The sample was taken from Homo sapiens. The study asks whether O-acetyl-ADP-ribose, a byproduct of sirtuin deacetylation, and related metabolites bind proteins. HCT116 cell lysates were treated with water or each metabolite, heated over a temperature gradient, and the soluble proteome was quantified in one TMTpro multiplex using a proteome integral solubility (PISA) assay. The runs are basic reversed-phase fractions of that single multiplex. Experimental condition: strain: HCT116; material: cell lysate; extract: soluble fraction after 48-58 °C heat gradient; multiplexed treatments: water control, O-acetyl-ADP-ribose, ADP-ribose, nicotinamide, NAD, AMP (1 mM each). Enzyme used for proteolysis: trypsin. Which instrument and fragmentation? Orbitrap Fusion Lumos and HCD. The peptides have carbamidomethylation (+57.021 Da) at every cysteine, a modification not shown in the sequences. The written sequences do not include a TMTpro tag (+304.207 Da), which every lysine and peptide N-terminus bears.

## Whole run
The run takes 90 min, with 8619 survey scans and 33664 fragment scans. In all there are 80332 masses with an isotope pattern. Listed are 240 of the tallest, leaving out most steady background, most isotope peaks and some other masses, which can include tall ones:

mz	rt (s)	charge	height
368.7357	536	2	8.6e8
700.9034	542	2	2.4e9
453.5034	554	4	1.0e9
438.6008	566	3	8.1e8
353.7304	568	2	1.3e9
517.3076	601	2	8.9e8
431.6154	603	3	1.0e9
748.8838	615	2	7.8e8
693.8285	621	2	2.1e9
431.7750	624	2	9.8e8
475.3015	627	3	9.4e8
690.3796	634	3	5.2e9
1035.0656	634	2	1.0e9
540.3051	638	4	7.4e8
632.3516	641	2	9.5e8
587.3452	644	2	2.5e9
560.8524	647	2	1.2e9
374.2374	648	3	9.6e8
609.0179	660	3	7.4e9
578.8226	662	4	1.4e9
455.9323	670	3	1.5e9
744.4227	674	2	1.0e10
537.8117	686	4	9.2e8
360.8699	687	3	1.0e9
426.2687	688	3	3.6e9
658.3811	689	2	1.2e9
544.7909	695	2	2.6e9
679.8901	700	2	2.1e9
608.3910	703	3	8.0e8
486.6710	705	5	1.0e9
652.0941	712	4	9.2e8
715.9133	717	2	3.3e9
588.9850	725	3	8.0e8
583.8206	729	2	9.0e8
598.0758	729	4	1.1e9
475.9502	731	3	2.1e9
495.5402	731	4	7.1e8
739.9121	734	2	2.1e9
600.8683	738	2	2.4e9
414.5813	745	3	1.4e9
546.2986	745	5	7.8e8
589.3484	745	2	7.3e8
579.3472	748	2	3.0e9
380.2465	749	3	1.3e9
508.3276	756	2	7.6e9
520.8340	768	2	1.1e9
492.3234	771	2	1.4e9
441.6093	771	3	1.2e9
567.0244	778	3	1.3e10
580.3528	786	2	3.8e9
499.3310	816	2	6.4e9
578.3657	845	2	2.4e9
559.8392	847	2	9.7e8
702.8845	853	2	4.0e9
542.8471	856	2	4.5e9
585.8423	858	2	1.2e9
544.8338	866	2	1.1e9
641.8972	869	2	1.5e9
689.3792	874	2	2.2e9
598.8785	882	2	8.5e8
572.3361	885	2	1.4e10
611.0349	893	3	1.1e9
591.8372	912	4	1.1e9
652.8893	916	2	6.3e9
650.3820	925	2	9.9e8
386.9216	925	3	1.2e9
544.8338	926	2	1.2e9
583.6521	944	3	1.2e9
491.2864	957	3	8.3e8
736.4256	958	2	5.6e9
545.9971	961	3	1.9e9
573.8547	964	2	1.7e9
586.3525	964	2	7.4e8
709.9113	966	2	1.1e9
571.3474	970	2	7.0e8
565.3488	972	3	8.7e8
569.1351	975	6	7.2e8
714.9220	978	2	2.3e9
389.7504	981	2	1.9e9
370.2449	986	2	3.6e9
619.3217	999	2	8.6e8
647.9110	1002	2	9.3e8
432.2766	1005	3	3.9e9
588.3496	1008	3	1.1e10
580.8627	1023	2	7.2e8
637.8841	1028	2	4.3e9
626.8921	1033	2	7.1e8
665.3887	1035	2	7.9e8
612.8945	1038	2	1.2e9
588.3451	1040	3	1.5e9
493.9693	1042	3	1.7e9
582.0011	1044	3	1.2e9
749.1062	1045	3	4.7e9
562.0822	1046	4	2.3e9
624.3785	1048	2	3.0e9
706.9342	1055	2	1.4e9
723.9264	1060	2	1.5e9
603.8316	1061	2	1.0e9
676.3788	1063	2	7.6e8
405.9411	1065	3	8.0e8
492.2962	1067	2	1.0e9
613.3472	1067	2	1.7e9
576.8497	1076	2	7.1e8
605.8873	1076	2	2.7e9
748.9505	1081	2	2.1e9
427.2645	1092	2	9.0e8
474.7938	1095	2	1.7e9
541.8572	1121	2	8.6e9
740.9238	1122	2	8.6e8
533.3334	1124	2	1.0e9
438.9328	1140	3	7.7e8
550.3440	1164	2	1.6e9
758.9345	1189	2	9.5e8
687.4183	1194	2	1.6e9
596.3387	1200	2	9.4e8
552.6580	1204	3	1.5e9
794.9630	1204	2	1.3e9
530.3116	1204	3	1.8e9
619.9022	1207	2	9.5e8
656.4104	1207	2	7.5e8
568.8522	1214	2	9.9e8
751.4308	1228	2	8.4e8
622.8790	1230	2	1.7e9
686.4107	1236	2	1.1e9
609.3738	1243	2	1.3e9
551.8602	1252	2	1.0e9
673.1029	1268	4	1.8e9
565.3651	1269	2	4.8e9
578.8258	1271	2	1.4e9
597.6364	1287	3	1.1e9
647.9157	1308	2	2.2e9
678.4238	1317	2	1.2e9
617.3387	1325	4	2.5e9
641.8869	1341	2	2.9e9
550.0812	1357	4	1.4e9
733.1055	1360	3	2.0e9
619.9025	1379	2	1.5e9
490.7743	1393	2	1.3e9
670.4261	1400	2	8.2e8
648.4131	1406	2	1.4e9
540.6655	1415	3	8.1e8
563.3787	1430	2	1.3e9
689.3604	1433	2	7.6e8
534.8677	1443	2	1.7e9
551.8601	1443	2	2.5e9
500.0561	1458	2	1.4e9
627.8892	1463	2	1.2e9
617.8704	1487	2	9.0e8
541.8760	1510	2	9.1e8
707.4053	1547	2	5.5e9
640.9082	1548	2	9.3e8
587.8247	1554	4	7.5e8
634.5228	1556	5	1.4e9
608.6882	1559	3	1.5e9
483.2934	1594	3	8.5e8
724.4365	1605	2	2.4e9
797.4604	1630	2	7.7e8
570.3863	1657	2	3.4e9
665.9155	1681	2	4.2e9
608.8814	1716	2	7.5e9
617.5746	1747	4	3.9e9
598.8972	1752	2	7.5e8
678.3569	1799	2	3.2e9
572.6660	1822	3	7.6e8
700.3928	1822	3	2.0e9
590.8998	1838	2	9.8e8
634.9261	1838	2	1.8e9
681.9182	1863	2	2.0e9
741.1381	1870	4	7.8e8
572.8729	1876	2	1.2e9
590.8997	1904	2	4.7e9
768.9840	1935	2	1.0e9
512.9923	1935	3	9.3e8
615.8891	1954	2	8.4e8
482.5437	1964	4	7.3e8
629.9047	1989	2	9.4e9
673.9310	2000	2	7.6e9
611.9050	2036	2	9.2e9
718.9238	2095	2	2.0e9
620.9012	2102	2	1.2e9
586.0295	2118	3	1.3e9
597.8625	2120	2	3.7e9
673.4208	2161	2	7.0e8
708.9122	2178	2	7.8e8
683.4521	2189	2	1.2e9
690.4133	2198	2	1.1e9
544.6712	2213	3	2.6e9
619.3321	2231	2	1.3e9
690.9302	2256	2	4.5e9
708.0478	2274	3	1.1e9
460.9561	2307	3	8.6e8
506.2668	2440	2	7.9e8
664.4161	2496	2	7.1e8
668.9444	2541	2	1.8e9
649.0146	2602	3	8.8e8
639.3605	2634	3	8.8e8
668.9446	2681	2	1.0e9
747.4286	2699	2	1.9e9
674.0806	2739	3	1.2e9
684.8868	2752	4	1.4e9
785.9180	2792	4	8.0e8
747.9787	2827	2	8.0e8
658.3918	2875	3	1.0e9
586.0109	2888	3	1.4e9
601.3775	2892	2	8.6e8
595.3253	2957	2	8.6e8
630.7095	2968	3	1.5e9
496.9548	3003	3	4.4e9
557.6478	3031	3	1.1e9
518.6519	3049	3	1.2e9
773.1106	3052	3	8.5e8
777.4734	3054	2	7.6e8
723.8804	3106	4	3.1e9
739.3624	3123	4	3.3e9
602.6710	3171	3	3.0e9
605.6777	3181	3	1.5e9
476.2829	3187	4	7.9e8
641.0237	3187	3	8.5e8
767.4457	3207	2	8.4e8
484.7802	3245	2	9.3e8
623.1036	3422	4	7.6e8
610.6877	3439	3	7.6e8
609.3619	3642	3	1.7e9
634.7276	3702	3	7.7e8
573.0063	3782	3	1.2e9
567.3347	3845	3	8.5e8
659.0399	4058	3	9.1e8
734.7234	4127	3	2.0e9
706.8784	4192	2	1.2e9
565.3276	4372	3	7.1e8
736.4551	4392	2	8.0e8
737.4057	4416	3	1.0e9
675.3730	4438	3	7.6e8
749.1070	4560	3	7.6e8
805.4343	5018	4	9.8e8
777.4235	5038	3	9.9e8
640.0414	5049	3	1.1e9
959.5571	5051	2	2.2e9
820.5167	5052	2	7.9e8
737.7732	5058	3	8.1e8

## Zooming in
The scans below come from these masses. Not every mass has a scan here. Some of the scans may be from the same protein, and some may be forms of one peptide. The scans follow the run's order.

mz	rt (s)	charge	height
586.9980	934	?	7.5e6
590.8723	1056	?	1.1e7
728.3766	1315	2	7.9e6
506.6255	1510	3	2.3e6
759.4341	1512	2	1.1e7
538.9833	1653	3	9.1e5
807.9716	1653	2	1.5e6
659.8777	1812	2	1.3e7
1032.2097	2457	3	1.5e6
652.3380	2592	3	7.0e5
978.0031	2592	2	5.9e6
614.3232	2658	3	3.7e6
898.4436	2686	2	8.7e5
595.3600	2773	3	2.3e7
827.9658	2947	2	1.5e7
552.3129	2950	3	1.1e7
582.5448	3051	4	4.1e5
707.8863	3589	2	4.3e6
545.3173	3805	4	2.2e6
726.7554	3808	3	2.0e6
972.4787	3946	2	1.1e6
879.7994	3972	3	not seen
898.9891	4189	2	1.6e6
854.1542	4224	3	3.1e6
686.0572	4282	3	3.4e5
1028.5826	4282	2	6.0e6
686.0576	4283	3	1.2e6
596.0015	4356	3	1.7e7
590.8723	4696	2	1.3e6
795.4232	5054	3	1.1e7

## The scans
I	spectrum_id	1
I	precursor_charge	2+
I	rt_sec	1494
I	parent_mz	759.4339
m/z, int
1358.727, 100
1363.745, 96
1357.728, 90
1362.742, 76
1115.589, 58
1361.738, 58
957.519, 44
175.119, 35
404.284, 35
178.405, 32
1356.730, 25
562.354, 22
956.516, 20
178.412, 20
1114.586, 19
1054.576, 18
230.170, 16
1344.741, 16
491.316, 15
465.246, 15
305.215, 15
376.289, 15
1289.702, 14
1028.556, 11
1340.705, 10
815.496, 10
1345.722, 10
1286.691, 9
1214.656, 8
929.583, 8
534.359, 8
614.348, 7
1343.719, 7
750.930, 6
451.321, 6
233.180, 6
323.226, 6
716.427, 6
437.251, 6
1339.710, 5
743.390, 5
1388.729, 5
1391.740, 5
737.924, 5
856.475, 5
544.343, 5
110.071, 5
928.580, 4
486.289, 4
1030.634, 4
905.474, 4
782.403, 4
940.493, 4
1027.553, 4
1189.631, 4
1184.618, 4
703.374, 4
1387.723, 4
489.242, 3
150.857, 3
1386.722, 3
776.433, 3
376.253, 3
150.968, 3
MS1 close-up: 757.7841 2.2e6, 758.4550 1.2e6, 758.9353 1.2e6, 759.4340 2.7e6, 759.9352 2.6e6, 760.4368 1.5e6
Identified fragments: {"175.119": "y1", "305.215": "whole tag", "376.289": "a1", "404.284": "b1", "489.242": "y4", "491.316": "b2", "534.359": "a3", "544.343": "b3-H2O", "562.354": "b3", "703.374": "y6", "716.427": "b5", "815.496": "b6", "928.580": "b7", "956.516": "y9", "1027.553": "y10", "1114.586": "y11"}
Match: VSAPGVLTAQDR
Confidence: very strong
Protein: 182 kDa tankyrase-1-binding protein (TNKS1BP1, Q9C0C2)

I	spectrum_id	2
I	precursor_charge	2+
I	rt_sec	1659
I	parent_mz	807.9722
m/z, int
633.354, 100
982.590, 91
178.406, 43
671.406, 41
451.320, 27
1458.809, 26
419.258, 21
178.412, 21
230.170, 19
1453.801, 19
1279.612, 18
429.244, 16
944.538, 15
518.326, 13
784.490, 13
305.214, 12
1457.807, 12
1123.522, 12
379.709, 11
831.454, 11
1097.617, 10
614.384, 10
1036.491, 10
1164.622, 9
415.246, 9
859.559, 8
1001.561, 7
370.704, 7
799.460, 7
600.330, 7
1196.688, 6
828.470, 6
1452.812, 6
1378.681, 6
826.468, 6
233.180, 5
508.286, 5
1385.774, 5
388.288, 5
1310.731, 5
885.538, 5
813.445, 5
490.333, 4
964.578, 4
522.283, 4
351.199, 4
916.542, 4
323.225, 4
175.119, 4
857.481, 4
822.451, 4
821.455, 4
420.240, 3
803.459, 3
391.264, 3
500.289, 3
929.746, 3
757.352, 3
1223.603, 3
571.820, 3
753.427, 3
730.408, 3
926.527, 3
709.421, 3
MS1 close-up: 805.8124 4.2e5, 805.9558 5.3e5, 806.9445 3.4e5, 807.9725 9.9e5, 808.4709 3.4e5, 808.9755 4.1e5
Identified fragments: {"305.214": "whole tag", "391.264": "a1", "419.258": "b1", "451.320": "y1", "490.333": "a2", "518.326": "b2", "614.384": "y2", "633.354": "b3", "671.406": "y3", "730.408": "b4", "784.490": "y4", "799.460": "precursor-NH3++", "803.459": "a5", "813.445": "b5-H2O", "831.454": "b5", "885.538": "y5", "916.542": "a6", "926.527": "b6-H2O", "944.538": "b6", "964.578": "y6-H2O", "982.590": "y6", "1001.561": "b7", "1097.617": "y7", "1164.622": "b8", "1196.688": "y8"}
Match: NVDPTIGYK
Confidence: very strong
Protein: Short/branched chain specific acyl-CoA dehydrogenase, mitochondrial (ACADSB, P45954)

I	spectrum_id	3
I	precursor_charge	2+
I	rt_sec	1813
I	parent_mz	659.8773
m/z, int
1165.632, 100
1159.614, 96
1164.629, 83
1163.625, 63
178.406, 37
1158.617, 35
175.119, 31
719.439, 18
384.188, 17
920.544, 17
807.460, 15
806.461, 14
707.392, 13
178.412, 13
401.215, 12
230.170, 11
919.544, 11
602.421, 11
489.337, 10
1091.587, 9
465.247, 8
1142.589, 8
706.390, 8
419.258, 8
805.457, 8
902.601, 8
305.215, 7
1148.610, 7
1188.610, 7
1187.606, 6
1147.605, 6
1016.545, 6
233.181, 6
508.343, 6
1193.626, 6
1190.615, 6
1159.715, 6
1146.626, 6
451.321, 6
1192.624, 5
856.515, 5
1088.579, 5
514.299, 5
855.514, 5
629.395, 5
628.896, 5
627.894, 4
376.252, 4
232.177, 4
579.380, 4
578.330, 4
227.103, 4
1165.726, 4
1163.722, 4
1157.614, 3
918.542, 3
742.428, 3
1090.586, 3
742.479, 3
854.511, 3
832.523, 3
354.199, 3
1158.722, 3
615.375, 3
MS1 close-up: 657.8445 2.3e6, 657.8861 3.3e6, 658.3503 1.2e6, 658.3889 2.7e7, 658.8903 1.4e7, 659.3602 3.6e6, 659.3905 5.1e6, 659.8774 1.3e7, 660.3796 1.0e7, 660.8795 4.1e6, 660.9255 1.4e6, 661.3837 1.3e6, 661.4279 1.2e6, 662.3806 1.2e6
Identified fragments: {"175.119": "y1", "305.215": "whole tag", "384.188": "y3-NH3", "401.215": "y3", "465.247": "b1", "514.299": "y4", "578.330": "b2", "706.390": "b3", "805.457": "b4", "854.511": "y7", "918.542": "b5"}
Match: CLQVLPER
Confidence: strong
Protein: Geranylgeranyl transferase type-1 subunit beta (PGGT1B, P53609)

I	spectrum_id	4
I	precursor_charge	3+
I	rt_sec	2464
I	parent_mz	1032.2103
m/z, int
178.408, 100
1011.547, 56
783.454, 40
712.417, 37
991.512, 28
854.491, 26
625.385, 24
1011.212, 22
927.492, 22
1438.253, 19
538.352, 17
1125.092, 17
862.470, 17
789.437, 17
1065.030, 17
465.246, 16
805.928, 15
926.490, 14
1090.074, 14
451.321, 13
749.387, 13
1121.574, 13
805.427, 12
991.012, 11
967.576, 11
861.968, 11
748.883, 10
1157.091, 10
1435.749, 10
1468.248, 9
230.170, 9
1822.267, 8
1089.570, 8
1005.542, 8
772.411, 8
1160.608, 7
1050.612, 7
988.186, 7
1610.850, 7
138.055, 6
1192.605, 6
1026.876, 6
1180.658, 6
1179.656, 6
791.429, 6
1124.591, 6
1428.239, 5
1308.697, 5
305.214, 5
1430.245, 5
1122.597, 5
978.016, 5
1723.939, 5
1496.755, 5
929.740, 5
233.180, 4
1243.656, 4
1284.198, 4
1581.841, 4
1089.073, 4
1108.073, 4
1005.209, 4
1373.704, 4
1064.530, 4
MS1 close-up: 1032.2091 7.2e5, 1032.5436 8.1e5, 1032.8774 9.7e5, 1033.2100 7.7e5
Identified fragments: {"305.214": "whole tag", "451.321": "y1", "465.246": "b1", "538.352": "y2", "625.385": "y3", "712.417": "y4", "748.883": "b12++", "749.387": "b12++ isotope", "772.411": "b4-NH3", "783.454": "y5", "789.437": "b4", "791.429": "y12-NH3++", "805.427": "b13++", "805.928": "b13++ isotope", "854.491": "y6", "861.968": "b14++", "862.470": "b14++ isotope", "926.490": "b15++", "967.576": "y7", "991.012": "b16++", "1050.612": "y8-CH4SO", "1064.530": "b17++", "1179.656": "y9-CH4SO", "1180.658": "y9-CH4SO isotope", "1243.656": "y9", "1308.697": "y10-CH4SO", "1496.755": "b12", "1581.841": "y12-NH3"}
Match: CPARPPPSGSQGLLEEM(ox)LAASSSK
Confidence: very strong
Protein: 182 kDa tankyrase-1-binding protein (TNKS1BP1, Q9C0C2)

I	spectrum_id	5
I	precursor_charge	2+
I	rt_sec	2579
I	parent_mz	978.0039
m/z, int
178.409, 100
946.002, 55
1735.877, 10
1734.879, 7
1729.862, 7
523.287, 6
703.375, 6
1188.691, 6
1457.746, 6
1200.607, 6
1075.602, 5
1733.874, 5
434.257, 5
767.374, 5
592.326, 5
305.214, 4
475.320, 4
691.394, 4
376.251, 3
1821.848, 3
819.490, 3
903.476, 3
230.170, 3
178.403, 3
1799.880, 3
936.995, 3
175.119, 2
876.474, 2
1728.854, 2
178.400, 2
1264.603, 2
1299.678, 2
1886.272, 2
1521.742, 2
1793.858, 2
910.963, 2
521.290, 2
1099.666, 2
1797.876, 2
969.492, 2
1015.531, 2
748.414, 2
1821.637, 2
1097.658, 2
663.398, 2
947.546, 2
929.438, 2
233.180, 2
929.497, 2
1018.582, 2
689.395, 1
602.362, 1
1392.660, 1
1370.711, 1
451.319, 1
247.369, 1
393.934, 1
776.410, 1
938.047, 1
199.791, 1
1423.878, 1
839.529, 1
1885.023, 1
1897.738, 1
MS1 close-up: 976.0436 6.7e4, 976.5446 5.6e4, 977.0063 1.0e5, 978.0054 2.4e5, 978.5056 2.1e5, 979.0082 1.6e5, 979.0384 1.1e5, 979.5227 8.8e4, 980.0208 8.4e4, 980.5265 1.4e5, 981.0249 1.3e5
Identified fragments: {"175.119": "y1", "305.214": "whole tag", "434.257": "b1", "521.290": "b2", "592.326": "b3", "602.362": "y6", "663.398": "a4", "689.395": "y7", "691.394": "b4", "748.414": "b5", "876.474": "b6", "946.002": "precursor-CH4SO++", "969.492": "precursor-NH3++", "1015.531": "y10-CH4SO", "1200.607": "y12-CH4SO", "1264.603": "y12", "1299.678": "y13-CH4SO", "1370.711": "y14-CH4SO", "1392.660": "b11-H2O", "1457.746": "y15-CH4SO", "1521.742": "y15"}
Match: ESAVGQM(ox)GWSGGLSLR
Confidence: strong
Protein: 182 kDa tankyrase-1-binding protein (TNKS1BP1, Q9C0C2)

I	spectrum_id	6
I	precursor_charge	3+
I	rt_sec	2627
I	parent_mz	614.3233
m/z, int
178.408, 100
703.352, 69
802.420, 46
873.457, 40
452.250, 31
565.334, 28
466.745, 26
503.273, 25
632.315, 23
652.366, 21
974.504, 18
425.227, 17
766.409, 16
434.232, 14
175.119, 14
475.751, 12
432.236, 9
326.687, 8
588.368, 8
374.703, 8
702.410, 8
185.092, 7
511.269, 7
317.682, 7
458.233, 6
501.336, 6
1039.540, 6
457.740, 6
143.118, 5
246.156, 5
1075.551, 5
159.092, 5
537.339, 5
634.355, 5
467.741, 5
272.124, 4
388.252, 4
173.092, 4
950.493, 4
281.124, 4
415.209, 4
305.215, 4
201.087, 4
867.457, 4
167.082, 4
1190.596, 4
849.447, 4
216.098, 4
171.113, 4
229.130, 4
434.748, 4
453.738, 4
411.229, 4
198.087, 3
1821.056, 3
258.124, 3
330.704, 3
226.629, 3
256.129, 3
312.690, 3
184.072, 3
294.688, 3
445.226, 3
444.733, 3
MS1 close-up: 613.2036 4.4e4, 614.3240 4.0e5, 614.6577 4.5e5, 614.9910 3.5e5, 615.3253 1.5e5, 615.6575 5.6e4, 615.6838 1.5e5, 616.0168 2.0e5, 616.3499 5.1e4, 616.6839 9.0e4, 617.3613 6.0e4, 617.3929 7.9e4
Identified fragments: {"143.118": "int AV-CO", "159.092": "immonium W", "171.113": "int AV", "173.092": "int TA", "175.119": "y1", "198.087": "int NT-H2O", "201.087": "int AE", "216.098": "int NT", "229.130": "y2-NH3", "246.156": "y2", "258.124": "int AW", "272.124": "int AEA", "305.215": "whole tag", "415.209": "y3-NH3", "432.236": "y3", "452.250": "b1", "501.336": "b2-CH4SO", "503.273": "y4", "537.339": "a2", "565.334": "b2", "588.368": "b3-CH4SO", "632.315": "y5", "634.355": "b3-H2O", "652.366": "b3", "702.410": "b4-CH4SO", "703.352": "y6", "766.409": "b4", "802.420": "y7", "849.447": "b5-H2O", "867.457": "b5", "873.457": "y8", "950.493": "b6-H2O", "974.504": "y9", "1039.540": "b7", "1075.551": "y10"}
Match: M(ox)LSNTTAVAEAWAR
Confidence: very strong
Protein: Tubulin alpha-1C chain (TUBA1C, Q9BQE3)

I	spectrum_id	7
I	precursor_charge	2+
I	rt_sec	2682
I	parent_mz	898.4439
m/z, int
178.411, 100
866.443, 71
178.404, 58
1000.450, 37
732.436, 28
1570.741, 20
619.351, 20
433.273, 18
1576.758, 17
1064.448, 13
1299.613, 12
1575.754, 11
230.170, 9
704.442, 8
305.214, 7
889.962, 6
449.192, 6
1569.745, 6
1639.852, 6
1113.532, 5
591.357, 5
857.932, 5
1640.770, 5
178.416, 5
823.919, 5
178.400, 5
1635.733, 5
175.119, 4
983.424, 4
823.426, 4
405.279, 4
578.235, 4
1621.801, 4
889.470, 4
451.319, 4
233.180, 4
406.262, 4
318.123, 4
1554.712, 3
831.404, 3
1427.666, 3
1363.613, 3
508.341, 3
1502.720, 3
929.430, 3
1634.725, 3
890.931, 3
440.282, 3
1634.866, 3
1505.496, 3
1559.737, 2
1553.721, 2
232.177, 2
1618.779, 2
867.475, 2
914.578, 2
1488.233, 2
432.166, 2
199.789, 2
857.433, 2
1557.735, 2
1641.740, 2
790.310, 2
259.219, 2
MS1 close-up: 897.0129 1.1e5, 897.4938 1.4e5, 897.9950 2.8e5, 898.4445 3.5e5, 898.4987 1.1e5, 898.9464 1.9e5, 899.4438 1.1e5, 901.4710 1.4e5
Identified fragments: {"175.119": "y1", "305.214": "whole tag", "318.123": "y2-NH3", "405.279": "a1", "432.166": "y3-NH3", "433.273": "b1", "449.192": "y3", "578.235": "y4", "591.357": "a2", "619.351": "b2", "704.442": "a3", "732.436": "b3", "790.310": "y6-CH4SO", "866.443": "precursor-CH4SO++", "1000.450": "y8-CH4SO", "1064.448": "y8", "1113.532": "y9-CH4SO", "1299.613": "y10-CH4SO", "1363.613": "y10"}
Match: QWIPLM(ox)EENCR
Confidence: very strong
Protein: Bifunctional epoxide hydrolase 2 (EPHX2, P34913)

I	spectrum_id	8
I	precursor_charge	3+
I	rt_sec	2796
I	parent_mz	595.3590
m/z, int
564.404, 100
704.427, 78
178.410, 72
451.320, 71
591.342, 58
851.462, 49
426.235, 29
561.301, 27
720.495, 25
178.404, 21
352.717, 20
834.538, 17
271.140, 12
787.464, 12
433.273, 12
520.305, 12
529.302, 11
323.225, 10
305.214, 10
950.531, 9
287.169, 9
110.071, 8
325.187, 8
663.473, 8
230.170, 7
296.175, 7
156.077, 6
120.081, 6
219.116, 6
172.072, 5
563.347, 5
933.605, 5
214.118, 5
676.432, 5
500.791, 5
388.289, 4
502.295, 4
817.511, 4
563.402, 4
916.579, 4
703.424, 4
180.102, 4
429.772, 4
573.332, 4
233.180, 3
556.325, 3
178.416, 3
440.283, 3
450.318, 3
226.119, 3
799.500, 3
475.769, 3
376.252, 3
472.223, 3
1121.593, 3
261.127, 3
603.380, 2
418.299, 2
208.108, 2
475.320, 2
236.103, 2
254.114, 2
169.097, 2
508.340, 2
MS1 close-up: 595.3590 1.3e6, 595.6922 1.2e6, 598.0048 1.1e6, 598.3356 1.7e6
Identified fragments: {"172.072": "int NG", "214.118": "int VN", "261.127": "int LM(ox)", "271.140": "int VNG", "305.214": "whole tag", "433.273": "b1", "451.320": "y1", "502.295": "b2-H2O", "520.305": "b2", "563.347": "a3", "564.404": "y2", "573.332": "b3-H2O", "591.342": "b3", "663.473": "y3", "676.432": "a4", "704.427": "b4", "720.495": "y4", "787.464": "b5-CH4SO", "817.511": "y5-NH3", "834.538": "y5", "851.462": "b5", "916.579": "y6-NH3", "933.605": "y6", "950.531": "b6", "1121.593": "b8"}
Match: QSALM(ox)VNGVLK
Confidence: very strong
Protein: SWI/SNF-related matrix-associated actin-dependent regulator of chromatin subfamily A member 4 (SMARCA4, P51532)

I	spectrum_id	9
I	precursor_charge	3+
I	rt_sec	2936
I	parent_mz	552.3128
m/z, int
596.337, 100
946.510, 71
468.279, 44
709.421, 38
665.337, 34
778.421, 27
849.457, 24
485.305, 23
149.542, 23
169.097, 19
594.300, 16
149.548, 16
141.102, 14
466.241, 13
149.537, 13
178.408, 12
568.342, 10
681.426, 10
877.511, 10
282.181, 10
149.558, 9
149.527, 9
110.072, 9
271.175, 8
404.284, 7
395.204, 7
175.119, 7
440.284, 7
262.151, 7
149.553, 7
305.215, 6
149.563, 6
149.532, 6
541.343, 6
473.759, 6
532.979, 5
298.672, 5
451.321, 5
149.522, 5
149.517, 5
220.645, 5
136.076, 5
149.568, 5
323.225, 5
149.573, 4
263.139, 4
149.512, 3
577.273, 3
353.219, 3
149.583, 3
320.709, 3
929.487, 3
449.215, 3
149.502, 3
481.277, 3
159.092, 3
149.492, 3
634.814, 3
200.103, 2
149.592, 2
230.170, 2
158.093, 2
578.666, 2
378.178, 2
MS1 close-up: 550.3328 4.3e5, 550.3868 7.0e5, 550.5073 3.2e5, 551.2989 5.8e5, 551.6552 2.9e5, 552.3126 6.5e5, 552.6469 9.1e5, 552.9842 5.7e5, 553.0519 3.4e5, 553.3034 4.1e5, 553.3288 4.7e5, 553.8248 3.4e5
Identified fragments: {"136.076": "immonium Y", "141.102": "int PA-CO", "158.093": "y1-NH3", "169.097": "int PA", "175.119": "y1", "200.103": "int AQ", "282.181": "int IPA", "305.215": "whole tag", "353.219": "int PALA", "378.178": "y3-NH3", "395.204": "y3", "440.284": "a1", "449.215": "y4-NH3", "466.241": "y4", "468.279": "b1", "473.759": "y9++", "481.277": "int PALAQ", "568.342": "a2", "577.273": "y5-NH3", "594.300": "y5", "596.337": "b2", "665.337": "y6", "681.426": "a3", "709.421": "b3", "778.421": "y7", "849.457": "y8", "877.511": "b5", "929.487": "y9-NH3", "946.510": "y9"}
Match: YQIPALAQAGYR
Confidence: very strong
Protein: Bifunctional epoxide hydrolase 2 (EPHX2, P34913)

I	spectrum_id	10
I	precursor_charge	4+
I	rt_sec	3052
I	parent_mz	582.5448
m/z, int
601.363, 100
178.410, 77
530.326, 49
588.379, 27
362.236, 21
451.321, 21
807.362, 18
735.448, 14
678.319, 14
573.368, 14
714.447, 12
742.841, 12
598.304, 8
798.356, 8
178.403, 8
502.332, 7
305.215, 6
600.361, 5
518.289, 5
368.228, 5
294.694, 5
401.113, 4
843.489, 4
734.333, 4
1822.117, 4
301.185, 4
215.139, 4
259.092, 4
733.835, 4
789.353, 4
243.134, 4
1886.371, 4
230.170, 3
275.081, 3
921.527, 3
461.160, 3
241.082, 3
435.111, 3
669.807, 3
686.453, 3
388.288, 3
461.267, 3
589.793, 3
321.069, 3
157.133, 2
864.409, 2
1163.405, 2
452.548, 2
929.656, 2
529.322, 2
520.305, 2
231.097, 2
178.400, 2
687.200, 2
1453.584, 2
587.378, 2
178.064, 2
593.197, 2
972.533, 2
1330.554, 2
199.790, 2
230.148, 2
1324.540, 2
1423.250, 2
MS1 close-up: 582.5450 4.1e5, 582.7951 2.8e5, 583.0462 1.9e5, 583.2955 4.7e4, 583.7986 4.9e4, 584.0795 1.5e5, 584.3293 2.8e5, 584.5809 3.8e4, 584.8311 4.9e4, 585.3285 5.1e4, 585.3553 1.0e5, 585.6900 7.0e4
Identified fragments: {"215.139": "int IE-CO", "231.097": "int EE-CO", "241.082": "int EE-H2O", "243.134": "int IE", "259.092": "int EE", "275.081": "int CN", "294.694": "y2++", "305.215": "whole tag", "321.069": "int CC", "362.236": "b1", "368.228": "y3++", "435.111": "int CCN", "451.321": "y1", "452.548": "y7+++", "461.160": "int CNW", "461.267": "y4++", "502.332": "a3", "518.289": "y5++", "530.326": "b3", "573.368": "a4", "588.379": "y2", "589.793": "y6-NH3++", "598.304": "y6++", "601.363": "b4", "669.807": "y7-NH3++", "678.319": "y7++", "686.453": "a5", "714.447": "b5", "733.835": "y8-H2O++", "734.333": "y8-NH3++", "735.448": "y3", "742.841": "y8++", "798.356": "y9-H2O++", "807.362": "y9++", "843.489": "b6", "921.527": "y4", "972.533": "b7"}
Match: GPAAIEECCNWFHK
Confidence: very strong
Protein: Glycogen debranching enzyme (AGL, P35573)

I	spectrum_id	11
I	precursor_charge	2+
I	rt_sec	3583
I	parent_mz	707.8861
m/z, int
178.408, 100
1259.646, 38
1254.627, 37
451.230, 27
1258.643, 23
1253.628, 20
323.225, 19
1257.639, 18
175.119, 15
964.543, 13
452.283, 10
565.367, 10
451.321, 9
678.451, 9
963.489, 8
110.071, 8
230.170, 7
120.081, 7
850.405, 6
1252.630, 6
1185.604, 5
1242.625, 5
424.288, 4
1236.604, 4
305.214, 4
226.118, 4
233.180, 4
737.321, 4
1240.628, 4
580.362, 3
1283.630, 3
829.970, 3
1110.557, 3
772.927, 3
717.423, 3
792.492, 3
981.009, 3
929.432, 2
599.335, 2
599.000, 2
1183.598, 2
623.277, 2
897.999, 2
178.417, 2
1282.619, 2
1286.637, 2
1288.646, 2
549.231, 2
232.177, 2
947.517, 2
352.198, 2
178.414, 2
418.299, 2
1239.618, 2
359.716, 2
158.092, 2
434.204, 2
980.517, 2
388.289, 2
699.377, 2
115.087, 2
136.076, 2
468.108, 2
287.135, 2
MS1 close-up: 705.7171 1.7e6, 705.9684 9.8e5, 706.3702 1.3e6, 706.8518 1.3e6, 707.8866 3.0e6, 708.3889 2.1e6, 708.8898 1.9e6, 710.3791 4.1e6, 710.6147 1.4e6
Identified fragments: {"120.081": "immonium F", "158.092": "y1-NH3", "175.119": "y1", "287.135": "y2-NH3", "305.214": "whole tag", "424.288": "a1", "434.204": "y3-NH3", "451.230": "y3", "452.283": "b1", "549.231": "y4-NH3", "565.367": "b2", "623.277": "y5", "678.451": "b3", "699.377": "precursor-NH3++", "737.321": "y6", "792.492": "b4", "850.405": "y7", "947.517": "b6-NH3", "963.489": "y8", "964.543": "b6"}
Match: FILNGDFER
Confidence: very strong
Protein: Contactin-associated protein 1 (CNTNAP1, P78357)

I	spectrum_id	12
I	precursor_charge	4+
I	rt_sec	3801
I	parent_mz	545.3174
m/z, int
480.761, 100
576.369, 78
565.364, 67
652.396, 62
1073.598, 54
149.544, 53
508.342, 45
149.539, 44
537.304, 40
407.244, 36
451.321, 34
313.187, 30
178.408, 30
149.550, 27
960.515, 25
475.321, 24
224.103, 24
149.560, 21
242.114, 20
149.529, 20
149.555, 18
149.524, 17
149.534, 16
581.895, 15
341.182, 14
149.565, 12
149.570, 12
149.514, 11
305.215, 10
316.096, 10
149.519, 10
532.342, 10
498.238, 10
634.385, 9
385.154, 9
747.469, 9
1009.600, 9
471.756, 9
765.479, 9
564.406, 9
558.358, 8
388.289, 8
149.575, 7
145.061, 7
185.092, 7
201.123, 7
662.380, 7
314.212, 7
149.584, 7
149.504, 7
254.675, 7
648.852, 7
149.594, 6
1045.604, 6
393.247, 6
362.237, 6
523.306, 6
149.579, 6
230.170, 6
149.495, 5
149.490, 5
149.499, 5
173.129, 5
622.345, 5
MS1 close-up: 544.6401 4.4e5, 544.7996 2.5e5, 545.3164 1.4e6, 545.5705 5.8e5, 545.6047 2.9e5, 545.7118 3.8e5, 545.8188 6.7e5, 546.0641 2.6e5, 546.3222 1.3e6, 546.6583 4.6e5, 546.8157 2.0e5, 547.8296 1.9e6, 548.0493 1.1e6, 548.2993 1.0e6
Identified fragments: {"224.103": "int PSG-H2O", "242.114": "int PSG", "254.675": "y2++", "305.215": "whole tag", "341.182": "int PSGV", "362.237": "b1", "385.154": "int PT(-h2o)GM(ox)", "451.321": "y1", "475.321": "b2", "498.238": "int PT(-h2o)GM(ox)L", "508.342": "y2", "558.358": "b3-H2O", "565.364": "y3", "576.369": "b3", "634.385": "y4-H2O", "652.396": "y4", "747.469": "y5-H2O", "765.479": "y5", "960.515": "b7", "1009.600": "b8-CH4SO", "1045.604": "a8", "1073.598": "b8"}
Match: GLTPT(-h2o)GM(ox)LPSGVLSGGK
Confidence: strong
Protein: Protein phosphatase 3 catalytic subunit alpha (PPP3CA, Q08209)

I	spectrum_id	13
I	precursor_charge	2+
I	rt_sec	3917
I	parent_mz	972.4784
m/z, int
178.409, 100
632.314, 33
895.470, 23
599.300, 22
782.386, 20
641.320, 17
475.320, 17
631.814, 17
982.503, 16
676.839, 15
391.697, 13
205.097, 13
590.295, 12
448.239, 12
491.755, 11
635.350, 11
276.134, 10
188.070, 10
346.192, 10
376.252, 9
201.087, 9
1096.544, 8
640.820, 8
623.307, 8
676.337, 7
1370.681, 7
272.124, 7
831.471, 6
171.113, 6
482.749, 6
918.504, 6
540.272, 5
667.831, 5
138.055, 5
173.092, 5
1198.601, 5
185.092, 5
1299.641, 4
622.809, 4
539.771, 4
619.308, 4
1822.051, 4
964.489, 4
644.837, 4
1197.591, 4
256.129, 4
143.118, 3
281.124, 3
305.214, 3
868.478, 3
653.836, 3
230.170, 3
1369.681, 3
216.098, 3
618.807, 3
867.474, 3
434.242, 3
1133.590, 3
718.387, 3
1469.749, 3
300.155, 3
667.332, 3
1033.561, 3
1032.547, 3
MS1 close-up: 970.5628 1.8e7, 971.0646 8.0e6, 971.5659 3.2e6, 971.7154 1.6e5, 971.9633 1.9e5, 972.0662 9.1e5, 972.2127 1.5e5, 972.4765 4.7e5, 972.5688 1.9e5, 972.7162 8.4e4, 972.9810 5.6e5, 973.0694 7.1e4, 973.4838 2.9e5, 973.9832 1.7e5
Identified fragments: {"205.097": "y1", "272.124": "int AEA", "276.134": "y2", "300.155": "int VAE", "305.214": "whole tag", "376.252": "b1", "475.320": "b2", "635.350": "b3", "718.387": "b4-CH4SO", "782.386": "b4", "831.471": "b5-CH4SO", "867.474": "a5", "868.478": "a5 isotope", "895.470": "b5", "918.504": "b6-CH4SO", "964.489": "b6-H2O", "982.503": "b6", "1032.547": "b7-CH4SO", "1096.544": "b7", "1133.590": "b8-CH4SO", "1197.591": "b8", "1198.601": "b8 isotope", "1369.681": "b10"}
Match: AVCM(ox)LSNTTAVAEAW
Confidence: very strong
Protein: Tubulin alpha-1C chain (TUBA1C, Q9BQE3)

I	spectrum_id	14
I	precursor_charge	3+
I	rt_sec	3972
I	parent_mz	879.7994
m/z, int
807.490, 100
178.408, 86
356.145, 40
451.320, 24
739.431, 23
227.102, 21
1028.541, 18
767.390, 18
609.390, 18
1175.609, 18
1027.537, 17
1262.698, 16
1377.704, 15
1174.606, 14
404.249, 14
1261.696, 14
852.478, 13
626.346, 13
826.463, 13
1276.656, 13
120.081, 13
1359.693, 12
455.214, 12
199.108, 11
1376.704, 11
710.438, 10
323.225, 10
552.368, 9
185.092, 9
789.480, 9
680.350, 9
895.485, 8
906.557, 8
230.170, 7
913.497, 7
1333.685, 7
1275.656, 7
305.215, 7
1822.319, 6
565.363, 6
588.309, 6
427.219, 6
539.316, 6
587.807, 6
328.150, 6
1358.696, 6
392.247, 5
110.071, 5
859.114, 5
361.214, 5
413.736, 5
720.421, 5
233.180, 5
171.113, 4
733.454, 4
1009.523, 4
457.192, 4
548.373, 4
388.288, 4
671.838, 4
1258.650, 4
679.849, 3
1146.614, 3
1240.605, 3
Identified fragments: {"120.081": "immonium F", "171.113": "int TP-CO", "199.108": "int TP", "227.102": "int PE", "305.215": "whole tag", "328.150": "int TPE", "356.145": "int PEE", "392.247": "b1", "404.249": "y5++", "427.219": "int EVPT", "451.320": "y1", "455.214": "int PEEV", "457.192": "int TPEE", "539.316": "b2", "552.368": "y2", "609.390": "y3", "626.346": "b3", "710.438": "y4", "739.431": "b4", "789.480": "y5-H2O", "807.490": "y5", "826.463": "b5", "895.485": "b6-H2O", "906.557": "y6", "913.497": "b6", "1009.523": "b7-H2O", "1027.537": "b7", "1028.541": "b7 isotope", "1146.614": "a8", "1174.606": "b8", "1175.609": "b8 isotope", "1261.696": "y9", "1262.698": "y9 isotope", "1275.656": "b9", "1358.696": "b10-H2O", "1376.704": "b10", "1377.704": "b10 isotope"}
Match: SFSLSSNFTTPEEVPTGTK
Confidence: very strong
Protein: Zinc finger protein with KRAB and SCAN domains 1 (ZKSCAN1, P17029)

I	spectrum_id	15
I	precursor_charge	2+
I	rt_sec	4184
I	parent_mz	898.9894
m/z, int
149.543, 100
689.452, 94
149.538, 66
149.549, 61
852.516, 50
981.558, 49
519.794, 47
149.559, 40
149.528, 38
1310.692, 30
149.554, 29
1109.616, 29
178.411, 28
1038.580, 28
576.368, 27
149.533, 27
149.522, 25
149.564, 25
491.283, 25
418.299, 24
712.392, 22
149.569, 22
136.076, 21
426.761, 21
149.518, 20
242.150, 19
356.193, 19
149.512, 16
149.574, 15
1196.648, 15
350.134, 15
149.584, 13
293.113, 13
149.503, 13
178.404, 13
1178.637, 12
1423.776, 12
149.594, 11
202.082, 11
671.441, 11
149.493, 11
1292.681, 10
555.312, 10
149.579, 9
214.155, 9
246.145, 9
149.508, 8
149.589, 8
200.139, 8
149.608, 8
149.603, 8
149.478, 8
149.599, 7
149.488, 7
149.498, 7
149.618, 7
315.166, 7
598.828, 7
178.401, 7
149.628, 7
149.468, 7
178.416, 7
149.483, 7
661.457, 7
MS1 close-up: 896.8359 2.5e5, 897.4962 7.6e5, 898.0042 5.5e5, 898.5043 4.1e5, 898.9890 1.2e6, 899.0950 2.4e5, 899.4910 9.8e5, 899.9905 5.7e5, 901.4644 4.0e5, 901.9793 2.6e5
Identified fragments: {"136.076": "immonium Y", "246.145": "y2", "315.166": "int SNI", "350.134": "int YEG", "356.193": "y3-H2O", "418.299": "b1", "576.368": "b3", "661.457": "a4", "671.441": "b4-H2O", "689.452": "b4", "852.516": "b5", "981.558": "b6", "1038.580": "b7", "1109.616": "b8", "1178.637": "b9-H2O", "1196.648": "b9", "1292.681": "b10-H2O", "1310.692": "b10", "1423.776": "b11"}
Match: IGTIYEGASNIQLN
Confidence: very strong
Protein: Short/branched chain specific acyl-CoA dehydrogenase, mitochondrial (ACADSB, P45954)

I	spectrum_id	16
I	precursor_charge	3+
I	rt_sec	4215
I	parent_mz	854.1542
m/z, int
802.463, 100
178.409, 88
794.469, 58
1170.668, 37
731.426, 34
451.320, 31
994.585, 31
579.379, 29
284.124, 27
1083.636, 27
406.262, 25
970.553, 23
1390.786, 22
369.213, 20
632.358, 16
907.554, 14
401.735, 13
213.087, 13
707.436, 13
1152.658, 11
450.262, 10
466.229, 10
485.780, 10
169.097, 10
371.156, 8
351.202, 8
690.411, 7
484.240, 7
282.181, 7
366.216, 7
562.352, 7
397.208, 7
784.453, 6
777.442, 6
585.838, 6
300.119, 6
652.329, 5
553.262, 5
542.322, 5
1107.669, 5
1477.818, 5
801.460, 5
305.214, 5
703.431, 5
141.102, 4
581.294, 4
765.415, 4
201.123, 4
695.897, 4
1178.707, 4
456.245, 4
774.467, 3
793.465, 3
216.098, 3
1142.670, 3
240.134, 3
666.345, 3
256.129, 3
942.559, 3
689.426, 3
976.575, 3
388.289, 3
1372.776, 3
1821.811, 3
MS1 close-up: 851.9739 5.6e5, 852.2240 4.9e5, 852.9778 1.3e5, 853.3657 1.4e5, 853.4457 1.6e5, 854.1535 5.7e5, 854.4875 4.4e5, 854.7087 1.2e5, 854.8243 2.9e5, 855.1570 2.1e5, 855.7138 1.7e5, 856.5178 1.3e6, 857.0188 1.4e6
Identified fragments: {"141.102": "int AP-CO", "169.097": "int AP", "201.123": "int LS", "213.087": "int PD", "216.098": "int SQ", "240.134": "int APA", "282.181": "int PAL", "284.124": "int PDA", "300.119": "int SPD", "305.214": "whole tag", "369.213": "int PALS", "371.156": "int SPDA", "397.208": "int PEVA", "406.262": "b1", "451.320": "y1", "484.240": "int PDALS", "562.352": "y2-NH3", "579.379": "y2", "581.294": "int PALSPD", "632.358": "b3", "689.426": "y3-H2O", "690.411": "y3-NH3", "695.897": "y10++", "703.431": "a4", "707.436": "y3", "731.426": "b4", "774.467": "a5", "777.442": "y4-NH3", "784.453": "b5-H2O", "794.469": "y4", "802.463": "b5", "907.554": "y5", "942.559": "a7", "970.553": "b7", "976.575": "y6-H2O", "994.585": "y6", "1083.636": "b8", "1107.669": "y7", "1142.670": "a9", "1152.658": "b9-H2O", "1170.668": "b9", "1178.707": "y8", "1372.776": "y10-H2O", "1390.786": "y10", "1477.818": "y11"}
Match: TPEVAPALSPDALSISQQK
Confidence: very strong
Protein: Transport and Golgi organization protein 6 homolog (TANGO6, Q9C0B7)

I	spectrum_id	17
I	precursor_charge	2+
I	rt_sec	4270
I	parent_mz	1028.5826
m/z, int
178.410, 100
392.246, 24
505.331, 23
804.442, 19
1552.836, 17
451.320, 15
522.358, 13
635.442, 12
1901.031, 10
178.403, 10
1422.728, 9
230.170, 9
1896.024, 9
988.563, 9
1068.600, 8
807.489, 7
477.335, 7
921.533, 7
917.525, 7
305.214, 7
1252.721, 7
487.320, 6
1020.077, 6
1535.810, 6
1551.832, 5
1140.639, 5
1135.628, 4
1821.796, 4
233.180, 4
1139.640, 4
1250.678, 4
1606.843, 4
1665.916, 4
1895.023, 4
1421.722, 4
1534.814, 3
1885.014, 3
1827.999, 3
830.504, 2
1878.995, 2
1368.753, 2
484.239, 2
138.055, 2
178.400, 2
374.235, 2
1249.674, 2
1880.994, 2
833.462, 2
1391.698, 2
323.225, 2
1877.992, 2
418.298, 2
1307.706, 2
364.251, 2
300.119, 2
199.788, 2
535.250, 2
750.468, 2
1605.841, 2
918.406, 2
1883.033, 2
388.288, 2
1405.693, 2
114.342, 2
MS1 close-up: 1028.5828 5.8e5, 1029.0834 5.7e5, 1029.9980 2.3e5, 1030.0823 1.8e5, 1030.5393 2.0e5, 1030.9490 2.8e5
Identified fragments: {"300.119": "int PSD", "305.214": "whole tag", "364.251": "a1", "392.246": "b1", "451.320": "y1", "477.335": "a2", "484.239": "int PSDLA", "487.320": "b2-H2O", "505.331": "b2", "522.358": "y2", "635.442": "y3", "750.468": "y4", "804.442": "b5", "807.489": "y5", "917.525": "b6", "921.533": "y6", "988.563": "b7", "1020.077": "precursor-NH3++", "1068.600": "y7", "1135.628": "b8", "1139.640": "y8", "1140.639": "y8 isotope", "1249.674": "b9", "1252.721": "y9", "1421.722": "b11", "1534.814": "b12", "1535.810": "b12 isotope", "1551.832": "y12", "1605.841": "b13"}
Match: SLPSDLAFNGDLAK
Confidence: very strong
Protein: 182 kDa tankyrase-1-binding protein (TNKS1BP1, Q9C0C2)

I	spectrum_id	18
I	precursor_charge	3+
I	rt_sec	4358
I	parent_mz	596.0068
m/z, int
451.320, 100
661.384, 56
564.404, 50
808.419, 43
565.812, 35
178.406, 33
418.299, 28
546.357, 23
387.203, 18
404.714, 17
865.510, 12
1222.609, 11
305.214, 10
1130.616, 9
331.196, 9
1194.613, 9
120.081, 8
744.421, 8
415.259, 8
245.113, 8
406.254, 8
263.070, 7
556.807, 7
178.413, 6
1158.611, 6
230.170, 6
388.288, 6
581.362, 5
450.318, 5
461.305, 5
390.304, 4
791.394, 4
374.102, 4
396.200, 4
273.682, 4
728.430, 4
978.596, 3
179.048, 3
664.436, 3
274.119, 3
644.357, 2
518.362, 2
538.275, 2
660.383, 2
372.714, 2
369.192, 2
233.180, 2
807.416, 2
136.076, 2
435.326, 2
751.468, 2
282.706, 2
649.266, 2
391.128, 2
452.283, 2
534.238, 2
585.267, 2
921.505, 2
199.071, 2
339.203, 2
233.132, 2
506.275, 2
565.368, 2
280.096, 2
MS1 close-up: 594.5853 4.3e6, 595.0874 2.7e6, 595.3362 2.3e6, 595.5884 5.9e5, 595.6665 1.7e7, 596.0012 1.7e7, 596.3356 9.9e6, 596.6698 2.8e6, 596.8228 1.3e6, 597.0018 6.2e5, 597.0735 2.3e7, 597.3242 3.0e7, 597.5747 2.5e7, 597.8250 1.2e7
Identified fragments: {"120.081": "immonium F", "263.070": "int DM(ox)", "282.706": "y2++", "305.214": "whole tag", "390.304": "a1", "391.128": "int QDM(ox)", "418.299": "b1", "451.320": "y1", "518.362": "a2", "546.357": "b2", "564.404": "y2", "644.357": "b3-NH3", "661.384": "b3", "744.421": "b4-CH4SO", "751.468": "y4-NH3", "791.394": "b4-NH3", "808.419": "b4", "865.510": "y5", "921.505": "b5", "978.596": "y6", "1158.611": "b8-CH4SO", "1194.613": "a8", "1222.609": "b8"}
Match: LQDM(ox)LD(-h2o)GFIK
Confidence: strong
Protein: Eukaryotic translation initiation factor 5 (EIF5, P55010)

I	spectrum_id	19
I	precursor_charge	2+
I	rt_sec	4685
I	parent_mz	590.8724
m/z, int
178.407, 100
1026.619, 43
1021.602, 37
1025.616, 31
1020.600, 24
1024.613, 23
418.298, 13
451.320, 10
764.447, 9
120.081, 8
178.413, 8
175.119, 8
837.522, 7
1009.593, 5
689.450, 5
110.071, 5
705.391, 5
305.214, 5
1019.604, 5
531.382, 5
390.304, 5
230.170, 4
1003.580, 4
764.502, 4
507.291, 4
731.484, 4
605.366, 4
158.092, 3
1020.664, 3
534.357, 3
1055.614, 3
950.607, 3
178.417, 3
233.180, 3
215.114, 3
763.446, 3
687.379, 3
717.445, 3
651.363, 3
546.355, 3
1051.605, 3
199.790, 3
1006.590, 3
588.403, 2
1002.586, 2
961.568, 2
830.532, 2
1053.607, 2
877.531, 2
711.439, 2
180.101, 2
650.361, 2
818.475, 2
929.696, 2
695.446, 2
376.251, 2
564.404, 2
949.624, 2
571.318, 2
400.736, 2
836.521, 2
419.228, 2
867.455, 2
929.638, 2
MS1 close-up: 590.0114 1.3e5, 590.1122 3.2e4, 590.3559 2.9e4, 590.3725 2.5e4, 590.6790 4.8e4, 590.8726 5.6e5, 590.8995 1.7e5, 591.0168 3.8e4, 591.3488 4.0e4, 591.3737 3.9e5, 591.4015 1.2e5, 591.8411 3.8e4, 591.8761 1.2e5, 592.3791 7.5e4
Identified fragments: {"120.081": "immonium F", "158.092": "y1-NH3", "175.119": "y1", "215.114": "y2-NH3", "305.214": "whole tag", "390.304": "a1", "418.298": "b1", "531.382": "b2", "588.403": "b3", "650.361": "y6", "689.450": "b4", "763.446": "y7", "836.521": "b5"}
Match: ILGTFLGR
Confidence: strong
Protein: Ankyrin repeat and IBR domain-containing protein 1 (ANKIB1, Q9P2G1)

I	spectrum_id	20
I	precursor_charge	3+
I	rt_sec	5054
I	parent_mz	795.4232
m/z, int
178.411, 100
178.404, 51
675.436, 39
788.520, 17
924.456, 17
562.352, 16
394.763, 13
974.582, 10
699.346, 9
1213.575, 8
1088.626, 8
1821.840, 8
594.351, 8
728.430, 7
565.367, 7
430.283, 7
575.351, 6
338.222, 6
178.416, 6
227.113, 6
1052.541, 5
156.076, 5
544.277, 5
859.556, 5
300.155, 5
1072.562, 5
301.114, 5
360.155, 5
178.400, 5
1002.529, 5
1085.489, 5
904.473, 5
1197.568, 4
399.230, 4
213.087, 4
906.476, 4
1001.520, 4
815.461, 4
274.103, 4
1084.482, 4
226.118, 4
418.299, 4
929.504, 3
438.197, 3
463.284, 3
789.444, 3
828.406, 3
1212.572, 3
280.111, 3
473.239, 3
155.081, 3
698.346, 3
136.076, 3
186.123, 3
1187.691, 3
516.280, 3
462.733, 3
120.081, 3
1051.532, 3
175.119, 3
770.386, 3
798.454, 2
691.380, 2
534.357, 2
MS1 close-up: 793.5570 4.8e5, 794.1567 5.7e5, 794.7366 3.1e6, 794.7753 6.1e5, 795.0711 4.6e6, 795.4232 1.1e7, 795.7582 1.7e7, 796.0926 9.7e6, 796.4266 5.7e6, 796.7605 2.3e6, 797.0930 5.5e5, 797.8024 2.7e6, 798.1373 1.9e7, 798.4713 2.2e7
Identified fragments: {"120.081": "immonium F", "156.076": "y1", "226.118": "int PGA", "227.113": "y2", "300.155": "int LAD", "301.114": "int ADN", "360.155": "int PDF", "438.197": "int PGAPD", "462.733": "y9++", "463.284": "b2", "473.239": "int PDFL", "534.357": "a3", "544.277": "int PDFLA", "562.352": "b3", "675.436": "b4", "699.346": "y6", "770.386": "y7", "788.520": "b5", "859.556": "b6", "924.456": "y9", "974.582": "b7", "1084.482": "y10", "1085.489": "y10 isotope", "1088.626": "b8", "1187.691": "b9", "1197.568": "y11"}
Match: GTVLLADNVICPGAPDFLAH
Confidence: very strong
Protein: Catechol O-methyltransferase (COMT, P21964)

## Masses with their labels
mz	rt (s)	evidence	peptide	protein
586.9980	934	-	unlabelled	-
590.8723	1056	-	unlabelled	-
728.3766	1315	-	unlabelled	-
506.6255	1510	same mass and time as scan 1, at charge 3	VSAPGVLTAQDR	TNKS1BP1
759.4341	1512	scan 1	VSAPGVLTAQDR	TNKS1BP1
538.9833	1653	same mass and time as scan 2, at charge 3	NVDPTIGYK	ACADSB
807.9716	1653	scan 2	NVDPTIGYK	ACADSB
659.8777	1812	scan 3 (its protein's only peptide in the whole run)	CLQVLPER	PGGT1B (rests on one peptide)
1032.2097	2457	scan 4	CPARPPPSGSQGLLEEM(ox)LAASSSK	TNKS1BP1
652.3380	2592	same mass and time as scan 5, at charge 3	ESAVGQM(ox)GWSGGLSLR	TNKS1BP1
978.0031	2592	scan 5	ESAVGQM(ox)GWSGGLSLR	TNKS1BP1
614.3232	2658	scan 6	M(ox)LSNTTAVAEAWAR	TUBA1C
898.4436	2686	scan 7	QWIPLM(ox)EENCR	EPHX2
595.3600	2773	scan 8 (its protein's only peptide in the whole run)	QSALM(ox)VNGVLK	SMARCA4 (rests on one peptide)
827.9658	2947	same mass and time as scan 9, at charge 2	YQIPALAQAGYR	EPHX2
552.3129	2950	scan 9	YQIPALAQAGYR	EPHX2
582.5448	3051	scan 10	GPAAIEECCNWFHK	AGL
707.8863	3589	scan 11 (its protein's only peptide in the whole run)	FILNGDFER	CNTNAP1 (rests on one peptide)
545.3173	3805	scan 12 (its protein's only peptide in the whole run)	GLTPT(-h2o)GM(ox)LPSGVLSGGK	PPP3CA (rests on one peptide)
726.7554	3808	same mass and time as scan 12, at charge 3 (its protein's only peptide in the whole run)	GLTPT(-h2o)GM(ox)LPSGVLSGGK	PPP3CA (rests on one peptide)
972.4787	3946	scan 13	AVCM(ox)LSNTTAVAEAW	TUBA1C
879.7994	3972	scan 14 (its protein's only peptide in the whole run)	SFSLSSNFTTPEEVPTGTK	ZKSCAN1 (rests on one peptide)
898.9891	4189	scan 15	IGTIYEGASNIQLN	ACADSB
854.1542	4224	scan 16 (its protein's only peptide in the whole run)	TPEVAPALSPDALSISQQK	TANGO6 (rests on one peptide)
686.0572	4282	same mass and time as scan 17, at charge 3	SLPSDLAFNGDLAK	TNKS1BP1
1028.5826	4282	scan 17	SLPSDLAFNGDLAK	TNKS1BP1
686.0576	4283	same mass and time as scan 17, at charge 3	SLPSDLAFNGDLAK	TNKS1BP1
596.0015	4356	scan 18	LQDM(ox)LD(-h2o)GFIK	EIF5
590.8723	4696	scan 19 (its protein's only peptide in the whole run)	ILGTFLGR	ANKIB1 (rests on one peptide)
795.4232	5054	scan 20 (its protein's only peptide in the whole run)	GTVLLADNVICPGAPDFLAH	COMT (rests on one peptide)

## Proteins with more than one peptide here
- Scans 1, 4, 5 and 17: 4 peptides of 182 kDa tankyrase-1-binding protein (TNKS1BP1, Q9C0C2). These scans cover residues 244-257, 812-823, 1186-1201 and 1443-1466 of its 1729 residues.
- Scans 2 and 15: 2 peptides of Short/branched chain specific acyl-CoA dehydrogenase, mitochondrial (ACADSB, P45954). These scans cover residues 222-230 and 409-422 of its 432 residues.
- Scans 6 and 13: 2 peptides of Tubulin alpha-1C chain (TUBA1C, Q9BQE3). These scans cover residues 374-390 of its 449 residues.
- Scans 7 and 9: 2 peptides of Bifunctional epoxide hydrolase 2 (EPHX2, P34913). These scans cover residues 62-72 and 276-287 of its 555 residues.